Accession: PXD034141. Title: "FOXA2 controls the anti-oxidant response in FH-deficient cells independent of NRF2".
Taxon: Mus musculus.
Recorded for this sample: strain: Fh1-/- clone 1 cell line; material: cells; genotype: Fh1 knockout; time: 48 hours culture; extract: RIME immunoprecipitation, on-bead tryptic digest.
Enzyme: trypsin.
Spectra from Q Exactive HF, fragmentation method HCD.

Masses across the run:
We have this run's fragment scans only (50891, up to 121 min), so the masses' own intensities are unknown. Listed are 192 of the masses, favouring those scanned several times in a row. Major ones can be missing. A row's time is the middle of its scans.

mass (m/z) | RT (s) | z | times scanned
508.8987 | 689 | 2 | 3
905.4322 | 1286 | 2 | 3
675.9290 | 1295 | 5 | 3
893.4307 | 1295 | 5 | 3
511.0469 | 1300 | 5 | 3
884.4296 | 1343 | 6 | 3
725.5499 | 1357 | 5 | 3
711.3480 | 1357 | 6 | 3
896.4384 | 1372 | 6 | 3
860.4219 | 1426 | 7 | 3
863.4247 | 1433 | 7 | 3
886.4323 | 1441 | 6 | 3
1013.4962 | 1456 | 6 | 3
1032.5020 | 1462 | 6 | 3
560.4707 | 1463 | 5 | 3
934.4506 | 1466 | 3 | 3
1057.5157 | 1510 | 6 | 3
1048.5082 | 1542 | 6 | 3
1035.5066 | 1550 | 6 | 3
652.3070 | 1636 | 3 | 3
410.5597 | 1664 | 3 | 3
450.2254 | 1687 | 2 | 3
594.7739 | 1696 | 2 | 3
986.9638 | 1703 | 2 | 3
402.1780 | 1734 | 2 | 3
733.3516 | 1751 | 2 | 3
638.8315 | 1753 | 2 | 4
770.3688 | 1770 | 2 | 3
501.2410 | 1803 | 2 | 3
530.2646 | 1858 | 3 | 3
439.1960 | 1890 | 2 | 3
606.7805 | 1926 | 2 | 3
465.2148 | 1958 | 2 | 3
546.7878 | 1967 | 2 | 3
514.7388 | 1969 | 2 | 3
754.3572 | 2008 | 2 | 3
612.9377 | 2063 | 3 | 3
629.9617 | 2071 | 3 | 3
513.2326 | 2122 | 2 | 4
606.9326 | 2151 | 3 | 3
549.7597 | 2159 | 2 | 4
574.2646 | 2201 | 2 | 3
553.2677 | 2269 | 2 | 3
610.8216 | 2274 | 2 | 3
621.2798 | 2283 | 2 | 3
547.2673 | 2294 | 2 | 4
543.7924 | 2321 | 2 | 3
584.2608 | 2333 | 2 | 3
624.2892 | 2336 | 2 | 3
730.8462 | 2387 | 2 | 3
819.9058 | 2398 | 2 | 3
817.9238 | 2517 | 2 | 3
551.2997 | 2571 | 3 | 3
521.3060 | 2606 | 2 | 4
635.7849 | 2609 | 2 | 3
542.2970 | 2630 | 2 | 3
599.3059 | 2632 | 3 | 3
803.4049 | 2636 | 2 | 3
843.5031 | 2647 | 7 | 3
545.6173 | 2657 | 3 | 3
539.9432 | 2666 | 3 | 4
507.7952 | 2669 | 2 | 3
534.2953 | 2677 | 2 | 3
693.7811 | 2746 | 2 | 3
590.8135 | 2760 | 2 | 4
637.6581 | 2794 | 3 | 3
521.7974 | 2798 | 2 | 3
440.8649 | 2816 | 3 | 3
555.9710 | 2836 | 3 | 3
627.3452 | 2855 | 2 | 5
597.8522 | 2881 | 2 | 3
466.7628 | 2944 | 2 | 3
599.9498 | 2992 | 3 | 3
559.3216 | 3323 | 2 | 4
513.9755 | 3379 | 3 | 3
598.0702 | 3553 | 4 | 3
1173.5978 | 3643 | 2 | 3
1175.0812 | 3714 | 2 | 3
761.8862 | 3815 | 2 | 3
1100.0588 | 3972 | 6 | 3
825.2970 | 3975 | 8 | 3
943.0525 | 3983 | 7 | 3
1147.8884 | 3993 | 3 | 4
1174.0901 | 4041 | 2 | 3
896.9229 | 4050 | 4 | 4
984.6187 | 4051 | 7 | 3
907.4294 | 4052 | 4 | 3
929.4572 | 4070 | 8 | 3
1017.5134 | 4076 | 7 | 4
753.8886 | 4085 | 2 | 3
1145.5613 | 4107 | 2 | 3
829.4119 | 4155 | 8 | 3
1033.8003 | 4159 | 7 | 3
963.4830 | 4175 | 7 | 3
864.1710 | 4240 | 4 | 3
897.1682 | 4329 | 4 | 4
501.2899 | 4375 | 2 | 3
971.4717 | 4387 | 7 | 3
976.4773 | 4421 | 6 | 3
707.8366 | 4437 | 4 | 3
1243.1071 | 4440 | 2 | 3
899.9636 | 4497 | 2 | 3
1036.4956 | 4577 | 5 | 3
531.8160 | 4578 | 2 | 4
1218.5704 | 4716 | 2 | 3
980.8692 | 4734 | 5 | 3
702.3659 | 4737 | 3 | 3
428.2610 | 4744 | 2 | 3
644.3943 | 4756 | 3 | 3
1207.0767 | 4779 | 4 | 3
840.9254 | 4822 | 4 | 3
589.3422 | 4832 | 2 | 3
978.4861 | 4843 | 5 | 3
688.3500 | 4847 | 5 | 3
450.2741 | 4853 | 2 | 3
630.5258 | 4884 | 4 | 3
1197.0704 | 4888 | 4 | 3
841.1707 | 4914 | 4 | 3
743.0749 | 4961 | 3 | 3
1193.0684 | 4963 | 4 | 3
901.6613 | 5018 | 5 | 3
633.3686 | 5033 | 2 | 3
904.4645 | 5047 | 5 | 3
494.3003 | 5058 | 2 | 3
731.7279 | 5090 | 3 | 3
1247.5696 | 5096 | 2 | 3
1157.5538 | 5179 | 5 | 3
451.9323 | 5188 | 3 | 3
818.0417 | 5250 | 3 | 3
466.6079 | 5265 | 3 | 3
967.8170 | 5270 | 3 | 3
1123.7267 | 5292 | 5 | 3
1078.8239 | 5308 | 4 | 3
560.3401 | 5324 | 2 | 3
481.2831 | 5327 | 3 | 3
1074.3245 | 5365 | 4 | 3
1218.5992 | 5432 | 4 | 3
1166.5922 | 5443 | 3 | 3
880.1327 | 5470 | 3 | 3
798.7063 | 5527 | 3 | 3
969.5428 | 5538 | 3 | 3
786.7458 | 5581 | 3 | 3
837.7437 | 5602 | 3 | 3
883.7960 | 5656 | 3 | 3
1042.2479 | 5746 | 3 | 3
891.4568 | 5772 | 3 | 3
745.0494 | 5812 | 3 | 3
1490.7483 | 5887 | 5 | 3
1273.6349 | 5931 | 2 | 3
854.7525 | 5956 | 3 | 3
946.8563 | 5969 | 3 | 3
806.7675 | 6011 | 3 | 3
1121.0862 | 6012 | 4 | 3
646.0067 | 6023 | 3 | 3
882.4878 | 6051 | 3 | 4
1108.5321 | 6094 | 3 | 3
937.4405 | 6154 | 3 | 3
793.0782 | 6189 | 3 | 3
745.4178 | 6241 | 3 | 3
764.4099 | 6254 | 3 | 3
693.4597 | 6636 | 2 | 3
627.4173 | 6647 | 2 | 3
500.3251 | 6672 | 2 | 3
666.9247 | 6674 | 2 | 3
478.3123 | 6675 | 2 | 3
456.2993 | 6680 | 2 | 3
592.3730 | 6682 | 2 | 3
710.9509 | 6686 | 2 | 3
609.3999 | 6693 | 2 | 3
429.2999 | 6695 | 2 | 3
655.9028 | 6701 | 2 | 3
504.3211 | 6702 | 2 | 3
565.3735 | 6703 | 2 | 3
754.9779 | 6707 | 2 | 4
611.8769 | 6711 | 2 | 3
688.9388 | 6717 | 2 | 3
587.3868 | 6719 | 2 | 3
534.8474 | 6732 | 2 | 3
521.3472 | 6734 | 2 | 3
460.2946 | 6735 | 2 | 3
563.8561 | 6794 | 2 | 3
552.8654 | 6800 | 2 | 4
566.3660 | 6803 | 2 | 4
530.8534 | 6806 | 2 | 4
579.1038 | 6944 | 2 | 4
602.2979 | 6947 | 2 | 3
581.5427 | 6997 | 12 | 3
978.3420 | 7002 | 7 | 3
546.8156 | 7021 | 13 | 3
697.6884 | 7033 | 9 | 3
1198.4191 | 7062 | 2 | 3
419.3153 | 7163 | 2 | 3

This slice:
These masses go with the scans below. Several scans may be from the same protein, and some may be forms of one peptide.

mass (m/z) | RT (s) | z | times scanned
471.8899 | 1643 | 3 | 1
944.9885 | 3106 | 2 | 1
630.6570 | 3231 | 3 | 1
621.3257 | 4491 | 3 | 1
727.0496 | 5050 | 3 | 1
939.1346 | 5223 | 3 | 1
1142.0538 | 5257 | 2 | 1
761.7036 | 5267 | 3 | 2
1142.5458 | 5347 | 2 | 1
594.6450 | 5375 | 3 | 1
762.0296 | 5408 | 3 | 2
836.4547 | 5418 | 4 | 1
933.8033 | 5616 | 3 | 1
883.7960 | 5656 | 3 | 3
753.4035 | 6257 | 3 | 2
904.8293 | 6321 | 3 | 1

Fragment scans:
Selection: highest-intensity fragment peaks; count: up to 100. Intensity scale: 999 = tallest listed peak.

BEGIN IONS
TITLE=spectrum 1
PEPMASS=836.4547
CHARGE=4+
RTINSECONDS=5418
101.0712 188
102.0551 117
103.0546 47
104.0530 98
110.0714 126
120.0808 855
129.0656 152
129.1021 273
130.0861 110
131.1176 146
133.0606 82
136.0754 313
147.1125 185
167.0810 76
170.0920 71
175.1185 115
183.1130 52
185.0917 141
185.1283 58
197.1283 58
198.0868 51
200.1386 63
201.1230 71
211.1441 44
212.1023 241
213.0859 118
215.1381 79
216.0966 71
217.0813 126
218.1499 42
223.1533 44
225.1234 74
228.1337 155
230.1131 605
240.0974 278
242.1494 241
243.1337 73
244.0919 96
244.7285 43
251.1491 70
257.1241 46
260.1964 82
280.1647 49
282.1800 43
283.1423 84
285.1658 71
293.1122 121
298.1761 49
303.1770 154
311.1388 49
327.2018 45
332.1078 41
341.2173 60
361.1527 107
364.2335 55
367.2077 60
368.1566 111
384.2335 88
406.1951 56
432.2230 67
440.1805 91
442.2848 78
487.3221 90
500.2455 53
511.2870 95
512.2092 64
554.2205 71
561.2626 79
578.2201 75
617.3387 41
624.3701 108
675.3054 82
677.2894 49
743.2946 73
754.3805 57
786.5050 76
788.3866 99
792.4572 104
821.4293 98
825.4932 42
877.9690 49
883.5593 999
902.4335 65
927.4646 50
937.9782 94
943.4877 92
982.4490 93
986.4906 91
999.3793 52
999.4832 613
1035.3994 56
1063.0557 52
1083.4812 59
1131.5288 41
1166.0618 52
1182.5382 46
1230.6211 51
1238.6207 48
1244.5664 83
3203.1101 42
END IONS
Rank 1: QRVPTKLESLMGSVDLFSEDNIPSLVNILK, probable, 90%
Ion assignments:
y1 +K: 147.11
y2 +L: 260.20
y4 +NI: 487.32
y7 +SLV: 786.51
y8 +P: 883.56
y8++: 442.28
b2 +QR: 285.17
b3 +V: 384.23
b15++: 821.43
b16++ +L: 877.97
b22++: 1230.62
y1-H2O: 129.10
y1-NH3: 130.09
b3-NH3: 367.21
b9-H2O++: 511.29
a1: 101.07
int(VPT-H2O): 280.16
int(VPT): 298.18
int(PTK): 327.20
int(SED): 332.11
int(NIL): 341.22
int(PSLVNI): 624.37
imm E: 102.06
imm M: 104.05
imm F: 120.08

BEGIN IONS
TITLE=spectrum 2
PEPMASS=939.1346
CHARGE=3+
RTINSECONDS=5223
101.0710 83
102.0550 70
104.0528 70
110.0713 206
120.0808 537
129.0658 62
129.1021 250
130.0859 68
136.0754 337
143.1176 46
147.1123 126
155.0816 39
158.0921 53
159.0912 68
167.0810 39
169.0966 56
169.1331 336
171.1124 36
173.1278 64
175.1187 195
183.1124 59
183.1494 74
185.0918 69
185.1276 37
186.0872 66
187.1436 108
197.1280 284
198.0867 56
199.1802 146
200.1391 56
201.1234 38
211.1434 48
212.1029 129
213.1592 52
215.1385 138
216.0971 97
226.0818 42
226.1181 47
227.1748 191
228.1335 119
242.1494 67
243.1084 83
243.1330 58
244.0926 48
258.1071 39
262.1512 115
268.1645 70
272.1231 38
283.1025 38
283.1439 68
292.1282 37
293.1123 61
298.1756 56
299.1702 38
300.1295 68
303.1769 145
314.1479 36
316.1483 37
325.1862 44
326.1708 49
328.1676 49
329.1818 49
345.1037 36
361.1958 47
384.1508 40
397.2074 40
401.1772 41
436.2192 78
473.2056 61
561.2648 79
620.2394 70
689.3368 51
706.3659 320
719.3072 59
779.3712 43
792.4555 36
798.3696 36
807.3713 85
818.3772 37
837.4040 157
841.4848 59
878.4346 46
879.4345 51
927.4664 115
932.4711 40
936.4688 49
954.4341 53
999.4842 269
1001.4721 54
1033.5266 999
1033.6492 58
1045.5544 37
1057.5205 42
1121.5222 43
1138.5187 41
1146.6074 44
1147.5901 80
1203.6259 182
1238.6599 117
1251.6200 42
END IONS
Rank 1: QLTM[+15.9949]M[+15.9949]VAFTTITNQGLPVMPTFWR, probable, 90%
Ion assignments:
y1 +R: 175.12
y2 +W: 361.20
y5 +PTF: 706.37
y6 +M: 837.40
y7 +V: 936.47
y8 +P: 1033.53
y9 +L: 1146.61
y10 +G: 1203.63
b2 +QL: 242.15
b7: 807.37
b8 +F: 954.43
y1-NH3: 158.09
y5-NH3: 689.34
b3-H2O: 325.19
b3-NH3: 326.17
b4-NH3: 473.21
b5-NH3: 620.24
b6-NH3: 719.31
b10-H2O: 1138.52
b11-H2O: 1251.62
a1: 101.07
a7: 779.37
int(GLP): 268.16
int(QGL): 299.17
int(NQG): 300.13
int(PVM): 328.17
int(ITN): 329.18
int(TNQG): 401.18
imm M: 104.05
imm F: 120.08
imm W: 159.09

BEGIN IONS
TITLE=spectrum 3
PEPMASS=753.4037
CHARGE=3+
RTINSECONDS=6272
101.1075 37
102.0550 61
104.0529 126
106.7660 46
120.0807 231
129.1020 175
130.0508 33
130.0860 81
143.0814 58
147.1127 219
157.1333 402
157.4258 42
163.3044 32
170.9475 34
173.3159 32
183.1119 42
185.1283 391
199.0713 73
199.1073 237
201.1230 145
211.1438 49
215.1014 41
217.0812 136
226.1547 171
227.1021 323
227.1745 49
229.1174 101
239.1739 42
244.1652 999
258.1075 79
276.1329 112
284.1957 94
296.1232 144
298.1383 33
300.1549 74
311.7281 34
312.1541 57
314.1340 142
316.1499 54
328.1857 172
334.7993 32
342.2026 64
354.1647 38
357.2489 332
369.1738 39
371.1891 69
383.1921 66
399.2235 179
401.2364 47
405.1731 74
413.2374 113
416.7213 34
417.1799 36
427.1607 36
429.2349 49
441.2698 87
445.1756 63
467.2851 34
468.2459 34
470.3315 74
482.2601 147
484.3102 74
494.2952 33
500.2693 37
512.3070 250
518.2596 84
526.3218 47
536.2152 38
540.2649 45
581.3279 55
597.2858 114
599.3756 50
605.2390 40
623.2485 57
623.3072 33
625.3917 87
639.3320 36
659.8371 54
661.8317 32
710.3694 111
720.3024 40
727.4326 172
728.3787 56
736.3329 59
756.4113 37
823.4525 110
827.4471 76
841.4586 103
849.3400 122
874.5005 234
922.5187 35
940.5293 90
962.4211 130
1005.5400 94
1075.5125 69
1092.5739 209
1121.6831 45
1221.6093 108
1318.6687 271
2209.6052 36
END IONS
Rank 1: ALVDILSEVPESMFQEILPK, confident, 99%
Ion assignments:
y1 +K: 147.11
y2 +P: 244.17
y3 +L: 357.25
y4 +I: 470.33
y5 +E: 599.38
y6 +Q: 727.43
y7 +F: 874.50
y8 +M: 1005.54
y9 +S: 1092.57
y10 +E: 1221.61
y11 +P: 1318.67
y11++: 659.84
b2 +AL: 185.13
b3 +V: 284.20
b4 +D: 399.22
b5 +I: 512.31
b6 +L: 625.39
b8 +SE: 841.46
b9 +V: 940.53
y1-H2O: 129.10
y1-NH3: 130.09
y2-H2O: 226.15
b5-H2O: 494.30
b8-H2O: 823.45
b9-H2O: 922.52
a2: 157.13
a5: 484.31
int(LS-H2O): 183.11
int(SE-H2O): 199.07
int(PE-CO): 199.11
int(LS): 201.12
int(LP): 211.14
int(VD): 215.10
int(SE): 217.08
int(PE): 227.10
int(IL): 227.17
int(DI): 229.12
int(QE): 258.11
int(FQ): 276.13
int(PES-H2O): 296.12
int(SEV-H2O): 298.14
int(PES): 314.13
int(SEV): 316.15
int(LVD): 328.19
int(DIL): 342.20
int(QEI): 371.19
int(FQE): 405.17
int(DILS): 429.23
int(LVDI): 441.27
int(PESM): 445.18
int(FQEI): 518.26
int(MFQE): 536.22
int(PESMFQ): 720.30
imm K: 101.11
imm E: 102.06
imm M: 104.05
imm F: 120.08

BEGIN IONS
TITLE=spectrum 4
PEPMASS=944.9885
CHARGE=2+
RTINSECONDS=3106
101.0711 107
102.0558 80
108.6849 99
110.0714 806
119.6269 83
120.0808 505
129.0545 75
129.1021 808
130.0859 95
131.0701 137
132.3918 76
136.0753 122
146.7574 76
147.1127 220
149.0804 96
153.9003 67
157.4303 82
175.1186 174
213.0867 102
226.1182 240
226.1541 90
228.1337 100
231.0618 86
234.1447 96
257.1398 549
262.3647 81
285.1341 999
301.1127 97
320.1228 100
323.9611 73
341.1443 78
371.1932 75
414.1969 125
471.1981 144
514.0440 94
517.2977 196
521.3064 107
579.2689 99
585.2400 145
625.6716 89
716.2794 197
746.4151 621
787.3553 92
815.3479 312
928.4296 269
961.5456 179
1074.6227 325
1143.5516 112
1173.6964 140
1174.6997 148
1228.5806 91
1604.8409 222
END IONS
Rank 1: HFGENMVISKPQNLFK, confident, 99%
Ion assignments:
y1 +K: 147.11
y4 +NLF: 521.31
y6 +PQ: 746.42
y8 +SK: 961.55
y9 +I: 1074.62
y10 +V: 1173.70
y14: 1604.84
b2 +HF: 285.13
b4 +GE: 471.20
b5 +N: 585.24
b6 +M: 716.28
b7 +V: 815.35
b8 +I: 928.43
b10 +SK: 1143.55
y1-H2O: 129.10
y1-NH3: 130.09
a2: 257.14
a7: 787.36
int(PQ): 226.12
int(KP): 226.15
int(NL): 228.13
int(GEN): 301.11
imm Q: 101.07
imm E: 102.06
imm H: 110.07
imm F: 120.08
y10 13C: 1174.70

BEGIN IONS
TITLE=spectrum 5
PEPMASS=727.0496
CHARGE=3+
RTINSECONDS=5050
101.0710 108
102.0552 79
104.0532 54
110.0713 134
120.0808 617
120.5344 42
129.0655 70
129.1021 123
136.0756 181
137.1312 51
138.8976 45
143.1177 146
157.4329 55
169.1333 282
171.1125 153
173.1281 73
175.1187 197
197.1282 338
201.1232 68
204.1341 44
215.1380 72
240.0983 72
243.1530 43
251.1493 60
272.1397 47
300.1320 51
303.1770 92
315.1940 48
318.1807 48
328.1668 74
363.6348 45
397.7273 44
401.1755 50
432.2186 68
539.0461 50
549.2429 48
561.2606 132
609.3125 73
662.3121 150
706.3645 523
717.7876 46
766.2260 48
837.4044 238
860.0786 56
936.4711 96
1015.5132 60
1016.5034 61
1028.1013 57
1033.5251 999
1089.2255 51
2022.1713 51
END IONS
Compared with scan 2, the neutral mass is about 636.25 Da lighter. Recurring here: that scan's y1, y5, y6 and y7. Shifted by that mass: that scan's b7 to 171.11 (b2 here), b8 to 318.18 (b3 here).
Rank 1: VAFTTITNQGLPVMPTFWR, probable, 90%
Ion assignments:
y1 +R: 175.12
y4 +TFW: 609.31
y5 +P: 706.36
y6 +M: 837.40
y7 +V: 936.47
b2 +VA: 171.11
b3 +F: 318.18
b10: 1033.53
b10-H2O: 1015.51
b10-NH3: 1016.50
a2: 143.12
int(PV-CO): 169.13
int(PV): 197.13
int(TI): 215.14
int(PVM): 328.17
int(TNQG): 401.18
imm Q: 101.07
imm M: 104.05
imm F: 120.08

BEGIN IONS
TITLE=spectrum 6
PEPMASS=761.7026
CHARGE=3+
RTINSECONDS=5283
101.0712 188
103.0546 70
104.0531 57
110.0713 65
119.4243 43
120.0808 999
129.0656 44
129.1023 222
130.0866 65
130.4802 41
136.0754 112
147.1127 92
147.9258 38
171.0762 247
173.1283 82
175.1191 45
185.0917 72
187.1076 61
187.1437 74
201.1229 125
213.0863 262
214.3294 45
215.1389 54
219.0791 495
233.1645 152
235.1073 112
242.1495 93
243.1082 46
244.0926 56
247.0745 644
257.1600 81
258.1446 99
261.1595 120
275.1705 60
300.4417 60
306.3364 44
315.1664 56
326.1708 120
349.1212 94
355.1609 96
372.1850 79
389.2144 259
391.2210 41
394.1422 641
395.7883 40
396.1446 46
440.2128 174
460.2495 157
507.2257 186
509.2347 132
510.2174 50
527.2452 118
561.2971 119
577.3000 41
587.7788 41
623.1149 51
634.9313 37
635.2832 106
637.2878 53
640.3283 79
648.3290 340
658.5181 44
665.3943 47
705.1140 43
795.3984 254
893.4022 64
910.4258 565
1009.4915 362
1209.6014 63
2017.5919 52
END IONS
Rank 1: DMFLQPDLNSLVDFSTANQK, confident, 99%
Ion assignments:
y1 +K: 147.11
y2 +Q: 275.17
y3 +N: 389.21
y4 +A: 460.25
y5 +T: 561.30
y6 +S: 648.33
y7 +F: 795.40
y8 +D: 910.43
y9 +V: 1009.49
y11 +SL: 1209.60
b2 +DM: 247.07
b3 +F: 394.14
b4 +L: 507.23
b5 +Q: 635.28
y1-H2O: 129.10
y1-NH3: 130.09
y2-H2O: 257.16
y2-NH3: 258.14
y3-NH3: 372.19
y8-NH3: 893.40
a2: 219.08
int(SL-CO): 173.13
int(PD-CO): 185.09
int(SL): 201.12
int(PD): 213.09
int(FL-CO): 233.16
int(FS): 235.11
int(LQ): 242.15
int(NQ): 243.11
int(FL): 261.16
int(LNS): 315.17
int(PDL): 326.17
int(PDLN): 440.21
int(PDLNS): 527.25
int(PDLNSL): 640.33
imm Q: 101.07
imm M: 104.05
imm F: 120.08

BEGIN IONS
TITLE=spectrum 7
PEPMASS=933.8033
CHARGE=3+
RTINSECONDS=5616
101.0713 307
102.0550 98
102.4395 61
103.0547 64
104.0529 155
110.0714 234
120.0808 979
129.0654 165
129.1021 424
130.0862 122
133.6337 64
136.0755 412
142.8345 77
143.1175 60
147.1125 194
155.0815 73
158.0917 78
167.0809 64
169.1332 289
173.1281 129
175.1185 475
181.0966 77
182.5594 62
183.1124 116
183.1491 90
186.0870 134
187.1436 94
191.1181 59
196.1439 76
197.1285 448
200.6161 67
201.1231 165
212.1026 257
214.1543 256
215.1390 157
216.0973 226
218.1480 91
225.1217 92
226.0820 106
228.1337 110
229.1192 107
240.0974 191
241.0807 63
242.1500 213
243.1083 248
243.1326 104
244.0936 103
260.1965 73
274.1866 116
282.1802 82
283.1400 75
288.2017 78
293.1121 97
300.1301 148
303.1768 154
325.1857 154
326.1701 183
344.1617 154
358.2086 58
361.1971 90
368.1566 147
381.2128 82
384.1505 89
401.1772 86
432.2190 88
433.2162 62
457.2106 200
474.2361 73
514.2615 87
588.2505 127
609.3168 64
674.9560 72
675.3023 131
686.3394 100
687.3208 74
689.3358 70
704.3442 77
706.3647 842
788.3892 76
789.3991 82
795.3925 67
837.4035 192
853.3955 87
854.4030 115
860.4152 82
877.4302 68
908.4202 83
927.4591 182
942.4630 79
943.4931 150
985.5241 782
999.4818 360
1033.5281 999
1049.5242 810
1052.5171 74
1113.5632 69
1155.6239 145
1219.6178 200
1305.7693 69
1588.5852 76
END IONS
Compared with scan 2, this peptide measures about 15.99 Da lighter. The peaks in common include that scan's b2, y1, y2 and y5.
Rank 1: QLTMMVAFTTITNQGLPVM[+15.9949]PTFWR, probable, 90%
Ion assignments:
y1 +R: 175.12
y2 +W: 361.20
y4 +TF: 609.32
y5 +P: 706.36
y6 +M[+15.9949]: 853.40
y8 +PV: 1049.52
y10 +GL: 1219.62
b2 +QL: 242.15
b4 +TM: 474.24
b6 +MV: 704.34
y1-NH3: 158.09
y5-NH3: 689.34
y6-CH4SO: 789.40
y8-CH4SO: 985.52
y10-CH4SO: 1155.62
b2-NH3: 225.12
b3-H2O: 325.19
b3-NH3: 326.17
b4-NH3: 457.21
b5-NH3: 588.25
b6-H2O: 686.34
b6-NH3: 687.32
a1: 101.07
a2: 214.15
int(NQG): 300.13
int(PVM[+15.9949]): 344.16
int(TNQG): 401.18
imm M: 104.05
imm F: 120.08

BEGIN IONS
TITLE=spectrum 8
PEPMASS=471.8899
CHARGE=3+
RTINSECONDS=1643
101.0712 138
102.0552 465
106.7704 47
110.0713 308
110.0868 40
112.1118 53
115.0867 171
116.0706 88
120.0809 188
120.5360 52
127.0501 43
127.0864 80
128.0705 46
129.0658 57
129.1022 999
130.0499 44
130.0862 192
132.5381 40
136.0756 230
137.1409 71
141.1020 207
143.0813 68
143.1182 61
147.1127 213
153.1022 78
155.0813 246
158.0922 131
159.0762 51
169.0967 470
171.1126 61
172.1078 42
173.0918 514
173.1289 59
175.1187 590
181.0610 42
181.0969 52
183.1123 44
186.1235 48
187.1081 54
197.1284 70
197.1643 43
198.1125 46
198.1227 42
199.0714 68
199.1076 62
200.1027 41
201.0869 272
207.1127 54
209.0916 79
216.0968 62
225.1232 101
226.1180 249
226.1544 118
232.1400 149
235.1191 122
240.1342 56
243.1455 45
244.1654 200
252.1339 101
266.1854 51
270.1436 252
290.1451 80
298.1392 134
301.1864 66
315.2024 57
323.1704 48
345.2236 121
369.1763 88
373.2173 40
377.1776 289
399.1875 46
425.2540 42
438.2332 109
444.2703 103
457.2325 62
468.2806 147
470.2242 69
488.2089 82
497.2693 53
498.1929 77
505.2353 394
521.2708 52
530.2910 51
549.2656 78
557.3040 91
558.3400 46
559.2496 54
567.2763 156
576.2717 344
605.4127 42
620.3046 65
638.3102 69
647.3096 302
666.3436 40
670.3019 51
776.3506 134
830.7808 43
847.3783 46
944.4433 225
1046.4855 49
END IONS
Rank 1: AEPATPAEAAQSDR, confident, 99%
Ion assignments:
y1 +R: 175.12
y2 +D: 290.15
y3 +S: 377.18
y4 +Q: 505.24
y5 +A: 576.27
y6 +A: 647.31
y7 +E: 776.35
y9 +PA: 944.44
b2 +AE: 201.09
b3 +P: 298.14
b4 +A: 369.18
b5 +T: 470.22
b6 +P: 567.28
b7 +A: 638.31
y1-NH3: 158.09
y4-NH3: 488.21
y5-NH3: 559.25
b6-H2O: 549.27
b7-H2O: 620.30
a2: 173.09
a3: 270.14
int(EPAT): 399.19
int(PATPA): 438.23
imm Q: 101.07
imm E: 102.06

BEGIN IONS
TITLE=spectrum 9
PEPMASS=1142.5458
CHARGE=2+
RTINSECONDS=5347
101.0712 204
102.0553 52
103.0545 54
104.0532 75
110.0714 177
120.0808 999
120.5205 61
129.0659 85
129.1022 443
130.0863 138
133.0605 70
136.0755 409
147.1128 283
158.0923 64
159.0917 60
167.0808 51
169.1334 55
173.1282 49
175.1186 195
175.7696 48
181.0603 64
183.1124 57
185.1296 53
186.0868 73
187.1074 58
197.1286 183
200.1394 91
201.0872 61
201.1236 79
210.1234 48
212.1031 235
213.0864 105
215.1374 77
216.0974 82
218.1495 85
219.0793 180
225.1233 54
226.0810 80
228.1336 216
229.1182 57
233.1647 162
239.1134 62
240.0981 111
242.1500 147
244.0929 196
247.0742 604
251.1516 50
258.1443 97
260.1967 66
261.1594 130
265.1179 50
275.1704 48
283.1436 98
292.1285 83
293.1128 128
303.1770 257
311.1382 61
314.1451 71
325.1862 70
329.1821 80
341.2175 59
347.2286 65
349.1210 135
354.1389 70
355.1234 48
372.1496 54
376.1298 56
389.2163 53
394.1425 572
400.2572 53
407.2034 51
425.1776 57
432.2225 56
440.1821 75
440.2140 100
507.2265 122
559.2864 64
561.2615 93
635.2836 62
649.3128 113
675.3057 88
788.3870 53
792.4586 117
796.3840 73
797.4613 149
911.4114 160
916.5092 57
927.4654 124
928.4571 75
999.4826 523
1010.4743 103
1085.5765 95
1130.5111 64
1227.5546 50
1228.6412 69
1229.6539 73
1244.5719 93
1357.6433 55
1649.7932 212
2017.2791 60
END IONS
Against scan 6, this peptide measures about 0.99 Da heavier. Recurring here: scan 6's b2, b3, b4, b5, y1 and y2. Moved by the same mass: scan 6's y6 to 649.31, y7 to 796.38, y8 to 911.41, y9 to 1010.47.
Rank 1: DMFLQPDLNSLVDFSTAN[+0.9840]QK, possible, 60%
Ion assignments:
y1 +K: 147.11
y2 +Q: 275.17
y6: 649.31
y7 +F: 796.38
y8 +D: 911.41
y9 +V: 1010.47
y15: 1649.79
b2 +DM: 247.07
b3 +F: 394.14
b4 +L: 507.23
b5 +Q: 635.28
y1-H2O: 129.10
y1-NH3: 130.09
y2-NH3: 258.14
b3-H2O: 376.13
a2: 219.08
int(FLQ): 389.22
int(PDLN): 440.21
imm Q: 101.07
imm M: 104.05
imm F: 120.08

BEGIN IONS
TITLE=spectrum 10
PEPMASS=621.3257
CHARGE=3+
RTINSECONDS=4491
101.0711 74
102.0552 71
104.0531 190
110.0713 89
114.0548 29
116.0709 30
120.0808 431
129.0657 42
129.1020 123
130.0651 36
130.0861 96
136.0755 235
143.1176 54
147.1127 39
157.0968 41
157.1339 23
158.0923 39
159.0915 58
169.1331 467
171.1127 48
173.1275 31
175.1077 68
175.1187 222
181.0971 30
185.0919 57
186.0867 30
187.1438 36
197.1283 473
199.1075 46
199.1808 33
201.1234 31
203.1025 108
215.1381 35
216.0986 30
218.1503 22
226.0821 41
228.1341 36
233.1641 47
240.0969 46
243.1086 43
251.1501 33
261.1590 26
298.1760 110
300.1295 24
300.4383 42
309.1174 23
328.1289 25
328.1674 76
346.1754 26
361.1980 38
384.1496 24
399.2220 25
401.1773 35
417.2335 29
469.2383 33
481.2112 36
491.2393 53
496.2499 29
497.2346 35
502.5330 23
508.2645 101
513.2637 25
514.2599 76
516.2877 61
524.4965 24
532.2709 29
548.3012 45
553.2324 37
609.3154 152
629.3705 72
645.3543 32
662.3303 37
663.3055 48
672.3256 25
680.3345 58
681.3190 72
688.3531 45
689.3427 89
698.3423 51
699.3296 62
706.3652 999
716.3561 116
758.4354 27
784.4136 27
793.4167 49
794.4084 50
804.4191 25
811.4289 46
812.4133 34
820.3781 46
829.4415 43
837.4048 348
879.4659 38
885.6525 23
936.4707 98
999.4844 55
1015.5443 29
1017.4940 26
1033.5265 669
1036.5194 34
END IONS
Compared with scan 5, this peptide measures about 317.17 Da lighter. The peaks in common include that scan's y1, y4, y5, y6 and y7. Moved by the same mass: scan 5's b10 to 716.36 (b7 here).
Rank 1: TTITNQGLPVMPTFWR, confident, 99%
Ion assignments:
y1 +R: 175.12
y2 +W: 361.20
y3 +F: 508.26
y4 +T: 609.32
y5 +P: 706.37
y6 +M: 837.40
y7 +V: 936.47
y8 +P: 1033.53
b2 +TT: 203.10
b4 +IT: 417.23
b7 +NQG: 716.36
b8 +L: 829.44
y1-NH3: 158.09
y3-NH3: 491.24
y5-H2O: 688.35
y5-NH3: 689.34
y6-NH3: 820.38
b2-H2O: 185.09
b3-H2O: 298.18
b4-H2O: 399.22
b5-H2O: 513.26
b7-H2O: 698.34
b7-NH3: 699.33
b8-H2O: 811.43
b8-NH3: 812.41
a2: 175.11
int(GL-CO): 143.12
int(PV-CO): 169.13
int(GL): 171.11
int(PT-H2O): 181.10
int(QG): 186.09
int(TI-CO): 187.14
int(PV): 197.13
int(PT): 199.11
int(TI): 215.14
int(TN): 216.10
int(NQ): 243.11
int(NQG): 300.13
int(PVM): 328.17
int(PTF): 346.18
int(TNQG): 401.18
imm Q: 101.07
imm M: 104.05
imm F: 120.08
imm W: 159.09

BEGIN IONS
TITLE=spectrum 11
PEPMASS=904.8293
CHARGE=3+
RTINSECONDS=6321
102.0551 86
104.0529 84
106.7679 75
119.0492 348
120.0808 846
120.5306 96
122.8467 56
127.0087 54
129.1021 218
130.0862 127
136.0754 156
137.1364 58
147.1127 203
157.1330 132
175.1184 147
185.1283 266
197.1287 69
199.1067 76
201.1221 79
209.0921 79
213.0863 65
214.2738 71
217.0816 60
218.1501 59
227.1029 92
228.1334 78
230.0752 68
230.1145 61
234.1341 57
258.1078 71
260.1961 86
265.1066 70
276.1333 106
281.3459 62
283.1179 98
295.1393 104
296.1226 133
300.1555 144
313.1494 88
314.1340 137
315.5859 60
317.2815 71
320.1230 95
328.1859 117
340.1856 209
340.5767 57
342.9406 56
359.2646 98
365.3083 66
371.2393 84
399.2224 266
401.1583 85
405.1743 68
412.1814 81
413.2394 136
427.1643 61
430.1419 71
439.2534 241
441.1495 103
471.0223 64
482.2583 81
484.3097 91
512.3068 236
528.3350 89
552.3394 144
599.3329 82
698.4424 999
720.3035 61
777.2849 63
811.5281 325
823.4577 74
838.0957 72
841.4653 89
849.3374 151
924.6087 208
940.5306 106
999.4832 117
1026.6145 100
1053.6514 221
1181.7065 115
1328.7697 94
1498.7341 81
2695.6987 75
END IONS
Relative to scan 3, the neutral mass is about 454.28 Da heavier. Shared peaks include scan 3's b2, b4, b5, b8, b9 and y1. Moved by the same mass: that scan's y2 to 698.44 (y5 here), y3 to 811.53 (y6 here), y4 to 924.61 (y7 here), y5 to 1053.65 (y8 here), y6 to 1181.71 (y9 here).
Rank 1: ALVDILSEVPESMFQEILPK[+114.0317]VLK, probable, 90%
Ion assignments:
y1 +K: 147.11
y2 +L: 260.20
y3 +V: 359.26
y5 +PK[+114.0317]: 698.44
y6 +L: 811.53
y7 +I: 924.61
y8 +E: 1053.65
y9 +Q: 1181.71
y10 +F: 1328.77
b2 +AL: 185.13
b4 +VD: 399.22
b5 +I: 512.31
b8 +LSE: 841.47
b9 +V: 940.53
y1-H2O: 129.10
y1-NH3: 130.09
b8-H2O: 823.46
a2: 157.13
a5: 484.31
int(VP): 197.13
int(PE-CO): 199.11
int(LS): 201.12
int(PE-H2O): 209.09
int(SE): 217.08
int(PE): 227.10
int(QE-CO): 230.11
int(QE): 258.11
int(FQ): 276.13
int(PES-H2O): 296.12
int(PES): 314.13
int(LVD): 328.19
int(PK[+114.0317]): 340.19
int(FQE): 405.17
int(PK[+114.0317]V): 439.25
int(LPK[+114.0317]V): 552.34
int(PESMFQ): 720.30
imm E: 102.06
imm M: 104.05
imm F: 120.08

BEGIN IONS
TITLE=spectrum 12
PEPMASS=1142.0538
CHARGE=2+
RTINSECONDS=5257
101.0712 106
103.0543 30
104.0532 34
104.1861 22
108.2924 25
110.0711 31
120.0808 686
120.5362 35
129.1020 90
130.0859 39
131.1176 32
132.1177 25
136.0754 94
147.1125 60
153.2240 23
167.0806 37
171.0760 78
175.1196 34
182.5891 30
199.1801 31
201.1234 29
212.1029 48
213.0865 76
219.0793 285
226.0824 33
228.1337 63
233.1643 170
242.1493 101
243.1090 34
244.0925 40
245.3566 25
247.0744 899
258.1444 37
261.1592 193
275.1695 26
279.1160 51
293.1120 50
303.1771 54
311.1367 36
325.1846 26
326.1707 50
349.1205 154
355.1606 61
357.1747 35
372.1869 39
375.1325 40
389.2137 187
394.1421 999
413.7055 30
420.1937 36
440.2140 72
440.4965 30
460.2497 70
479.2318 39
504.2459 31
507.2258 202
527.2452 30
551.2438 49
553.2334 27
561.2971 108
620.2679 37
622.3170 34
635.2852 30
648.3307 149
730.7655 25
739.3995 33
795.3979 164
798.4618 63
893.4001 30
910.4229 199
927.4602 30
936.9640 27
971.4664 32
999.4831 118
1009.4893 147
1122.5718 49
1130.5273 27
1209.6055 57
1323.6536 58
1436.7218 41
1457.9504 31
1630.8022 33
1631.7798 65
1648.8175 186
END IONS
The same neutral mass as scan 6, at another charge and at about the same time. Recurring here: scan 6's y3, y4, y5, y6, y7, y8, y9 and y11.
Rank 1: DMFLQPDLNSLVDFSTANQK, confident, 99%
Ion assignments:
y1 +K: 147.11
y2 +Q: 275.17
y3 +N: 389.21
y4 +A: 460.25
y5 +T: 561.30
y6 +S: 648.33
y7 +F: 795.40
y8 +D: 910.42
y9 +V: 1009.49
y10 +L: 1122.57
y11 +S: 1209.61
y12 +N: 1323.65
y13 +L: 1436.72
y15 +PD: 1648.82
b2 +DM: 247.07
b3 +F: 394.14
b4 +L: 507.23
b5 +Q: 635.29
y1-H2O: 129.10
y1-NH3: 130.09
y2-NH3: 258.14
y3-NH3: 372.19
y8-NH3: 893.40
y15-H2O: 1630.80
y15-NH3: 1631.78
y17-NH3++: 936.96
a2: 219.08
a4: 479.23
int(SL): 201.12
int(PD): 213.09
int(LN): 228.13
int(FL-CO): 233.16
int(LQ): 242.15
int(NQ): 243.11
int(FL): 261.16
int(MF): 279.12
int(PDL): 326.17
int(PDLN): 440.21
int(PDLNS): 527.25
imm Q: 101.07
imm M: 104.05
imm F: 120.08

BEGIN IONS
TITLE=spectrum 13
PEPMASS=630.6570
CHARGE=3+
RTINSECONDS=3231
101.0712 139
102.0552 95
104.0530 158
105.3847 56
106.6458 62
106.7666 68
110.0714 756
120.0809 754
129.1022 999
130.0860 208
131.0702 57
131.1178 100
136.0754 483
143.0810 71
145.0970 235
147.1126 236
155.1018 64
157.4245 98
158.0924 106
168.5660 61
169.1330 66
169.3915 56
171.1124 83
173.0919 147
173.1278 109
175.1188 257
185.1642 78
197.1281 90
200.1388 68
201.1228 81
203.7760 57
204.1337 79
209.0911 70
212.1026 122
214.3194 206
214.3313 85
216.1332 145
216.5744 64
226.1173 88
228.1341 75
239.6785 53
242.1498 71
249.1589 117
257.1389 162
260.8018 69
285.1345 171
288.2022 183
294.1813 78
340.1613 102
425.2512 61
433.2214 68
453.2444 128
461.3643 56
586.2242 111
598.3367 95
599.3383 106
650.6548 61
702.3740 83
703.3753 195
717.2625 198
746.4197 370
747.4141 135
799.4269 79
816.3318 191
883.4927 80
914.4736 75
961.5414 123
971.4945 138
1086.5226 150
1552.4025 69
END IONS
Compared with scan 4, this peptide measures about 0.99 Da heavier. Shared peaks include that scan's b2, y1, y6 and y8. Moved by the same mass: scan 4's b5 to 586.22, b6 to 717.26, b7 to 816.33.
Rank 1: HFGEN[+0.9840]MVISKPQNLFK, probable, 95%
Ion assignments:
y1 +K: 147.11
y2 +F: 294.18
y3++ +L: 204.13
y6 +PQN: 746.42
y8 +SK: 961.54
b2 +HF: 285.13
b5 +GEN[+0.9840]: 586.22
b6 +M: 717.26
b7 +V: 816.33
y1-H2O: 129.10
y1-NH3: 130.09
a2: 257.14
int(PQN): 340.16
int(PQNL): 453.24
imm Q: 101.07
imm E: 102.06
imm M: 104.05
imm H: 110.07
imm F: 120.08

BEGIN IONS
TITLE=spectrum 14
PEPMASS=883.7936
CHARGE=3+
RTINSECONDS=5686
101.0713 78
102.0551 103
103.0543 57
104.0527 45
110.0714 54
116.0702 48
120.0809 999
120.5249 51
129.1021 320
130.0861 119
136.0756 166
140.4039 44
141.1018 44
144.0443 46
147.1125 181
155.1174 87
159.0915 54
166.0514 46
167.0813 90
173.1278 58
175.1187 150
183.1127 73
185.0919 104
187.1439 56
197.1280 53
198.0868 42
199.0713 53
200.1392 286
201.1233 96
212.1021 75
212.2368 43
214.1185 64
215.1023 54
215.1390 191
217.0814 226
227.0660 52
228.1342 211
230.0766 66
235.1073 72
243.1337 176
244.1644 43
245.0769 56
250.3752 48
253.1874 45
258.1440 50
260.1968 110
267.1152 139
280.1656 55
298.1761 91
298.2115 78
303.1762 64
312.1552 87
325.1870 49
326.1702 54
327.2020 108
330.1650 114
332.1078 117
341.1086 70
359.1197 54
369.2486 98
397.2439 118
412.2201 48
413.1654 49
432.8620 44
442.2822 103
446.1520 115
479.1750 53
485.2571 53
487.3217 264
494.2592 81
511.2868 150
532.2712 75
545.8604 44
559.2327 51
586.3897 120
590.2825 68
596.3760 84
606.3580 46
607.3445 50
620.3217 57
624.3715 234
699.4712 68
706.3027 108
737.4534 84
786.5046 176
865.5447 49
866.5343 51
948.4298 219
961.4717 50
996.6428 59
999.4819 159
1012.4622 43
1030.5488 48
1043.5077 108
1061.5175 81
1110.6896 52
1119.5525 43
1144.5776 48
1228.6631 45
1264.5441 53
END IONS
Compared with scan 1, the neutral mass is about 693.43 Da lighter. Shared peaks include scan 1's y1, y2, y4, y7 and y8++.
Rank 1: LESLM[+15.9949]GSVDLFSEDNIPSLVNILK, confident, 99%
Ion assignments:
y1 +K: 147.11
y2 +L: 260.20
y3++ +I: 187.14
y4 +N: 487.32
y4++: 244.16
y5 +V: 586.39
y6 +L: 699.47
y7 +S: 786.50
y8++ +P: 442.28
y9 +I: 996.64
y10 +N: 1110.69
y19++: 1030.55
b2 +LE: 243.13
b3 +S: 330.17
b5 +LM[+15.9949]: 590.28
b9: 948.43
b10 +L: 1061.52
y1-H2O: 129.10
y1-NH3: 130.09
y8-H2O: 865.54
y8-NH3: 866.53
b3-H2O: 312.16
b10-H2O: 1043.51
b11-CH4SO: 1144.58
a2: 215.14
int(IPS-H2O): 280.17
int(IPS): 298.18
int(NIP): 325.19
int(LVN): 327.20
int(SED): 332.11
int(EDN-H2O): 341.11
int(EDN): 359.12
int(PSLV): 397.24
int(NIPS): 412.22
int(SEDN): 446.15
int(FSED): 479.18
int(PSLVN): 511.29
int(PSLVNI): 624.37
imm E: 102.06
imm M: 104.05
imm F: 120.08

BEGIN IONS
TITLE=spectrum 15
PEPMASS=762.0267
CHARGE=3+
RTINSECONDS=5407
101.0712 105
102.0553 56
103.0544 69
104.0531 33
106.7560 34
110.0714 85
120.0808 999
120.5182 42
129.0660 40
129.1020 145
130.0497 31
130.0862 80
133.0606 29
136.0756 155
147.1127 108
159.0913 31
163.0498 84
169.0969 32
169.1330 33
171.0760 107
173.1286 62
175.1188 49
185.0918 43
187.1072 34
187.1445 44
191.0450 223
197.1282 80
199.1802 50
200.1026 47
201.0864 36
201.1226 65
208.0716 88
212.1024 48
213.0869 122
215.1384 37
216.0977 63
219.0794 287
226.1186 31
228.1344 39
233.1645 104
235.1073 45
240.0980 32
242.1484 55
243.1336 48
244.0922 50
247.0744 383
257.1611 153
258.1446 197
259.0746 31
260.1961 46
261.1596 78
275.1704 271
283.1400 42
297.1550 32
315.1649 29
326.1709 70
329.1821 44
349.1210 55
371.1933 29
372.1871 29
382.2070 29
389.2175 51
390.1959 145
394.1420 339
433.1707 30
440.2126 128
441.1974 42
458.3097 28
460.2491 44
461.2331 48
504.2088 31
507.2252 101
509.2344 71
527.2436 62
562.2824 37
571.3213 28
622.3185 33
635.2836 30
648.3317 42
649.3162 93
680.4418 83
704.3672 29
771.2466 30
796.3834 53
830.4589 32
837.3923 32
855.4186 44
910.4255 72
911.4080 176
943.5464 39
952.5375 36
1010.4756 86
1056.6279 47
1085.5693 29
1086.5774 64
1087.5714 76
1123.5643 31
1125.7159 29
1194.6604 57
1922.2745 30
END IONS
Relative to scan 12, the neutral mass is about 0.97 Da heavier. Recurring here: scan 12's b2, b3, b4, b5, y1 and y2. Moved by the same mass: that scan's y8 to 911.41, y9 to 1010.48.
Rank 1: DMFLQPDLNSLVDFSTAN[+0.9840]QK, confident, 98%
Ion assignments:
y1 +K: 147.11
y2 +Q: 275.17
y3 +N[+0.9840]: 390.20
y4 +A: 461.23
y5 +T: 562.28
y6 +S: 649.32
y7 +F: 796.38
y8 +D: 911.41
y9 +V: 1010.48
y10 +L: 1123.56
b2 +DM: 247.07
b3 +F: 394.14
b4 +L: 507.23
b5 +Q: 635.28
y1-H2O: 129.10
y1-NH3: 130.09
y2-H2O: 257.16
y2-NH3: 258.14
y3-H2O: 372.19
a2: 219.08
int(SL-CO): 173.13
int(PD-CO): 185.09
int(SL): 201.12
int(PD): 213.09
int(N[+0.9840]Q-CO): 216.10
int(QP): 226.12
int(LN): 228.13
int(FL-CO): 233.16
int(FS): 235.11
int(LQ): 242.15
int(N[+0.9840]Q): 244.09
int(FL): 261.16
int(LNS-H2O): 297.16
int(LNS): 315.16
int(PDL): 326.17
int(FLQ): 389.22
int(PDLN): 440.21
int(PDLNS): 527.24
imm Q: 101.07
imm M: 104.05
imm F: 120.08

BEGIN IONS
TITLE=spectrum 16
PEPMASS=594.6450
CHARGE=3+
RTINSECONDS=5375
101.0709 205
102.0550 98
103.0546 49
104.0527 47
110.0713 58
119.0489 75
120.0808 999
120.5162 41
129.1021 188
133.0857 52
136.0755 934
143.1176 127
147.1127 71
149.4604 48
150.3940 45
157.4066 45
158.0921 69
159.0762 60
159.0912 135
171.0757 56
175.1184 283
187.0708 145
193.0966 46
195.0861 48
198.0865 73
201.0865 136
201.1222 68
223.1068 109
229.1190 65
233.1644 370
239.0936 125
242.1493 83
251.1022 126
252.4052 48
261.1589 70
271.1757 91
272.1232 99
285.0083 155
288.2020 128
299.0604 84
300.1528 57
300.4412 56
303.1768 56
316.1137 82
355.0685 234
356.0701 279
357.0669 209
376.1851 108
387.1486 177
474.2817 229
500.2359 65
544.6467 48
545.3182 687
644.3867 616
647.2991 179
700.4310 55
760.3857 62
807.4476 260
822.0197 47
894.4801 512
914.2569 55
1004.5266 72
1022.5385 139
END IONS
Rank 1: FLN[+0.9840]AEALQSYVAWLR, confident, 98%
Ion assignments:
y1 +R: 175.12
y2 +L: 288.20
y3 +W: 474.28
y4 +A: 545.32
y5 +V: 644.39
y6 +Y: 807.45
y7 +S: 894.48
y8 +Q: 1022.54
b2 +FL: 261.16
b3 +N[+0.9840]: 376.19
b6 +AEA: 647.30
b7 +L: 760.39
y1-NH3: 158.09
y2-NH3: 271.18
y8-H2O: 1004.53
a2: 233.16
int(N[+0.9840]A-CO): 159.08
int(N[+0.9840]A): 187.07
int(AE): 201.09
int(LN[+0.9840]-CO): 201.12
int(SY-CO): 223.11
int(LN[+0.9840]): 229.12
int(LQ): 242.15
int(SY): 251.10
int(AEA): 272.12
int(LN[+0.9840]A): 300.15
int(N[+0.9840]AE): 316.11
int(N[+0.9840]AEA): 387.15
imm Q: 101.07
imm E: 102.06
imm F: 120.08
imm Y: 136.08
imm W: 159.09

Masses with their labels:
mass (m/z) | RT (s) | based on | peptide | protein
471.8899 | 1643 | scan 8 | AEPATPAEAAQSDR | Mybbp1a
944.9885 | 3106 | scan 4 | HFGENMVISKPQNLFK | Mybbp1a
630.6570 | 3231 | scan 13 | HFGEN[+0.9840]MVISKPQNLFK | Mybbp1a
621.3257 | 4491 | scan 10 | TTITNQGLPVMPTFWR | Mybbp1a
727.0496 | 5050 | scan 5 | VAFTTITNQGLPVMPTFWR | Mybbp1a
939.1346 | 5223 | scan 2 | QLTM[+15.9949]M[+15.9949]VAFTTITNQGLPVMPTFWR | Mybbp1a
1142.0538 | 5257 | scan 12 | DMFLQPDLNSLVDFSTANQK | Mybbp1a
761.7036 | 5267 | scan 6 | DMFLQPDLNSLVDFSTANQK | Mybbp1a
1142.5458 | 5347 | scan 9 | DMFLQPDLNSLVDFSTAN[+0.9840]QK (uncertain) | Mybbp1a, if the peptide is right
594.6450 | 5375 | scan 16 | FLN[+0.9840]AEALQSYVAWLR | Mybbp1a
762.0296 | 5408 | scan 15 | DMFLQPDLNSLVDFSTAN[+0.9840]QK | Mybbp1a
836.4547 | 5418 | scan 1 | QRVPTKLESLMGSVDLFSEDNIPSLVNILK | Mybbp1a
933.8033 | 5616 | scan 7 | QLTMMVAFTTITNQGLPVM[+15.9949]PTFWR | Mybbp1a
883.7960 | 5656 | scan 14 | LESLM[+15.9949]GSVDLFSEDNIPSLVNILK | Mybbp1a
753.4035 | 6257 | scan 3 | ALVDILSEVPESMFQEILPK | Mybbp1a
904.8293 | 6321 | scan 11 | ALVDILSEVPESMFQEILPK[+114.0317]VLK | Mybbp1a

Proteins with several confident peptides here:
- Scans 1, 2, 3, 4, 5, 6, 7, 8, 10, 11, 12, 13, 14, 15 and 16: 11 peptides of Myb-binding protein 1A (Mybbp1a, Q7TPV4). These scans cover residues 10-23, 178-200, 221-250, 330-345, 368-391 and 395-429 of its 1344 residues. Scan 9 may belong here too.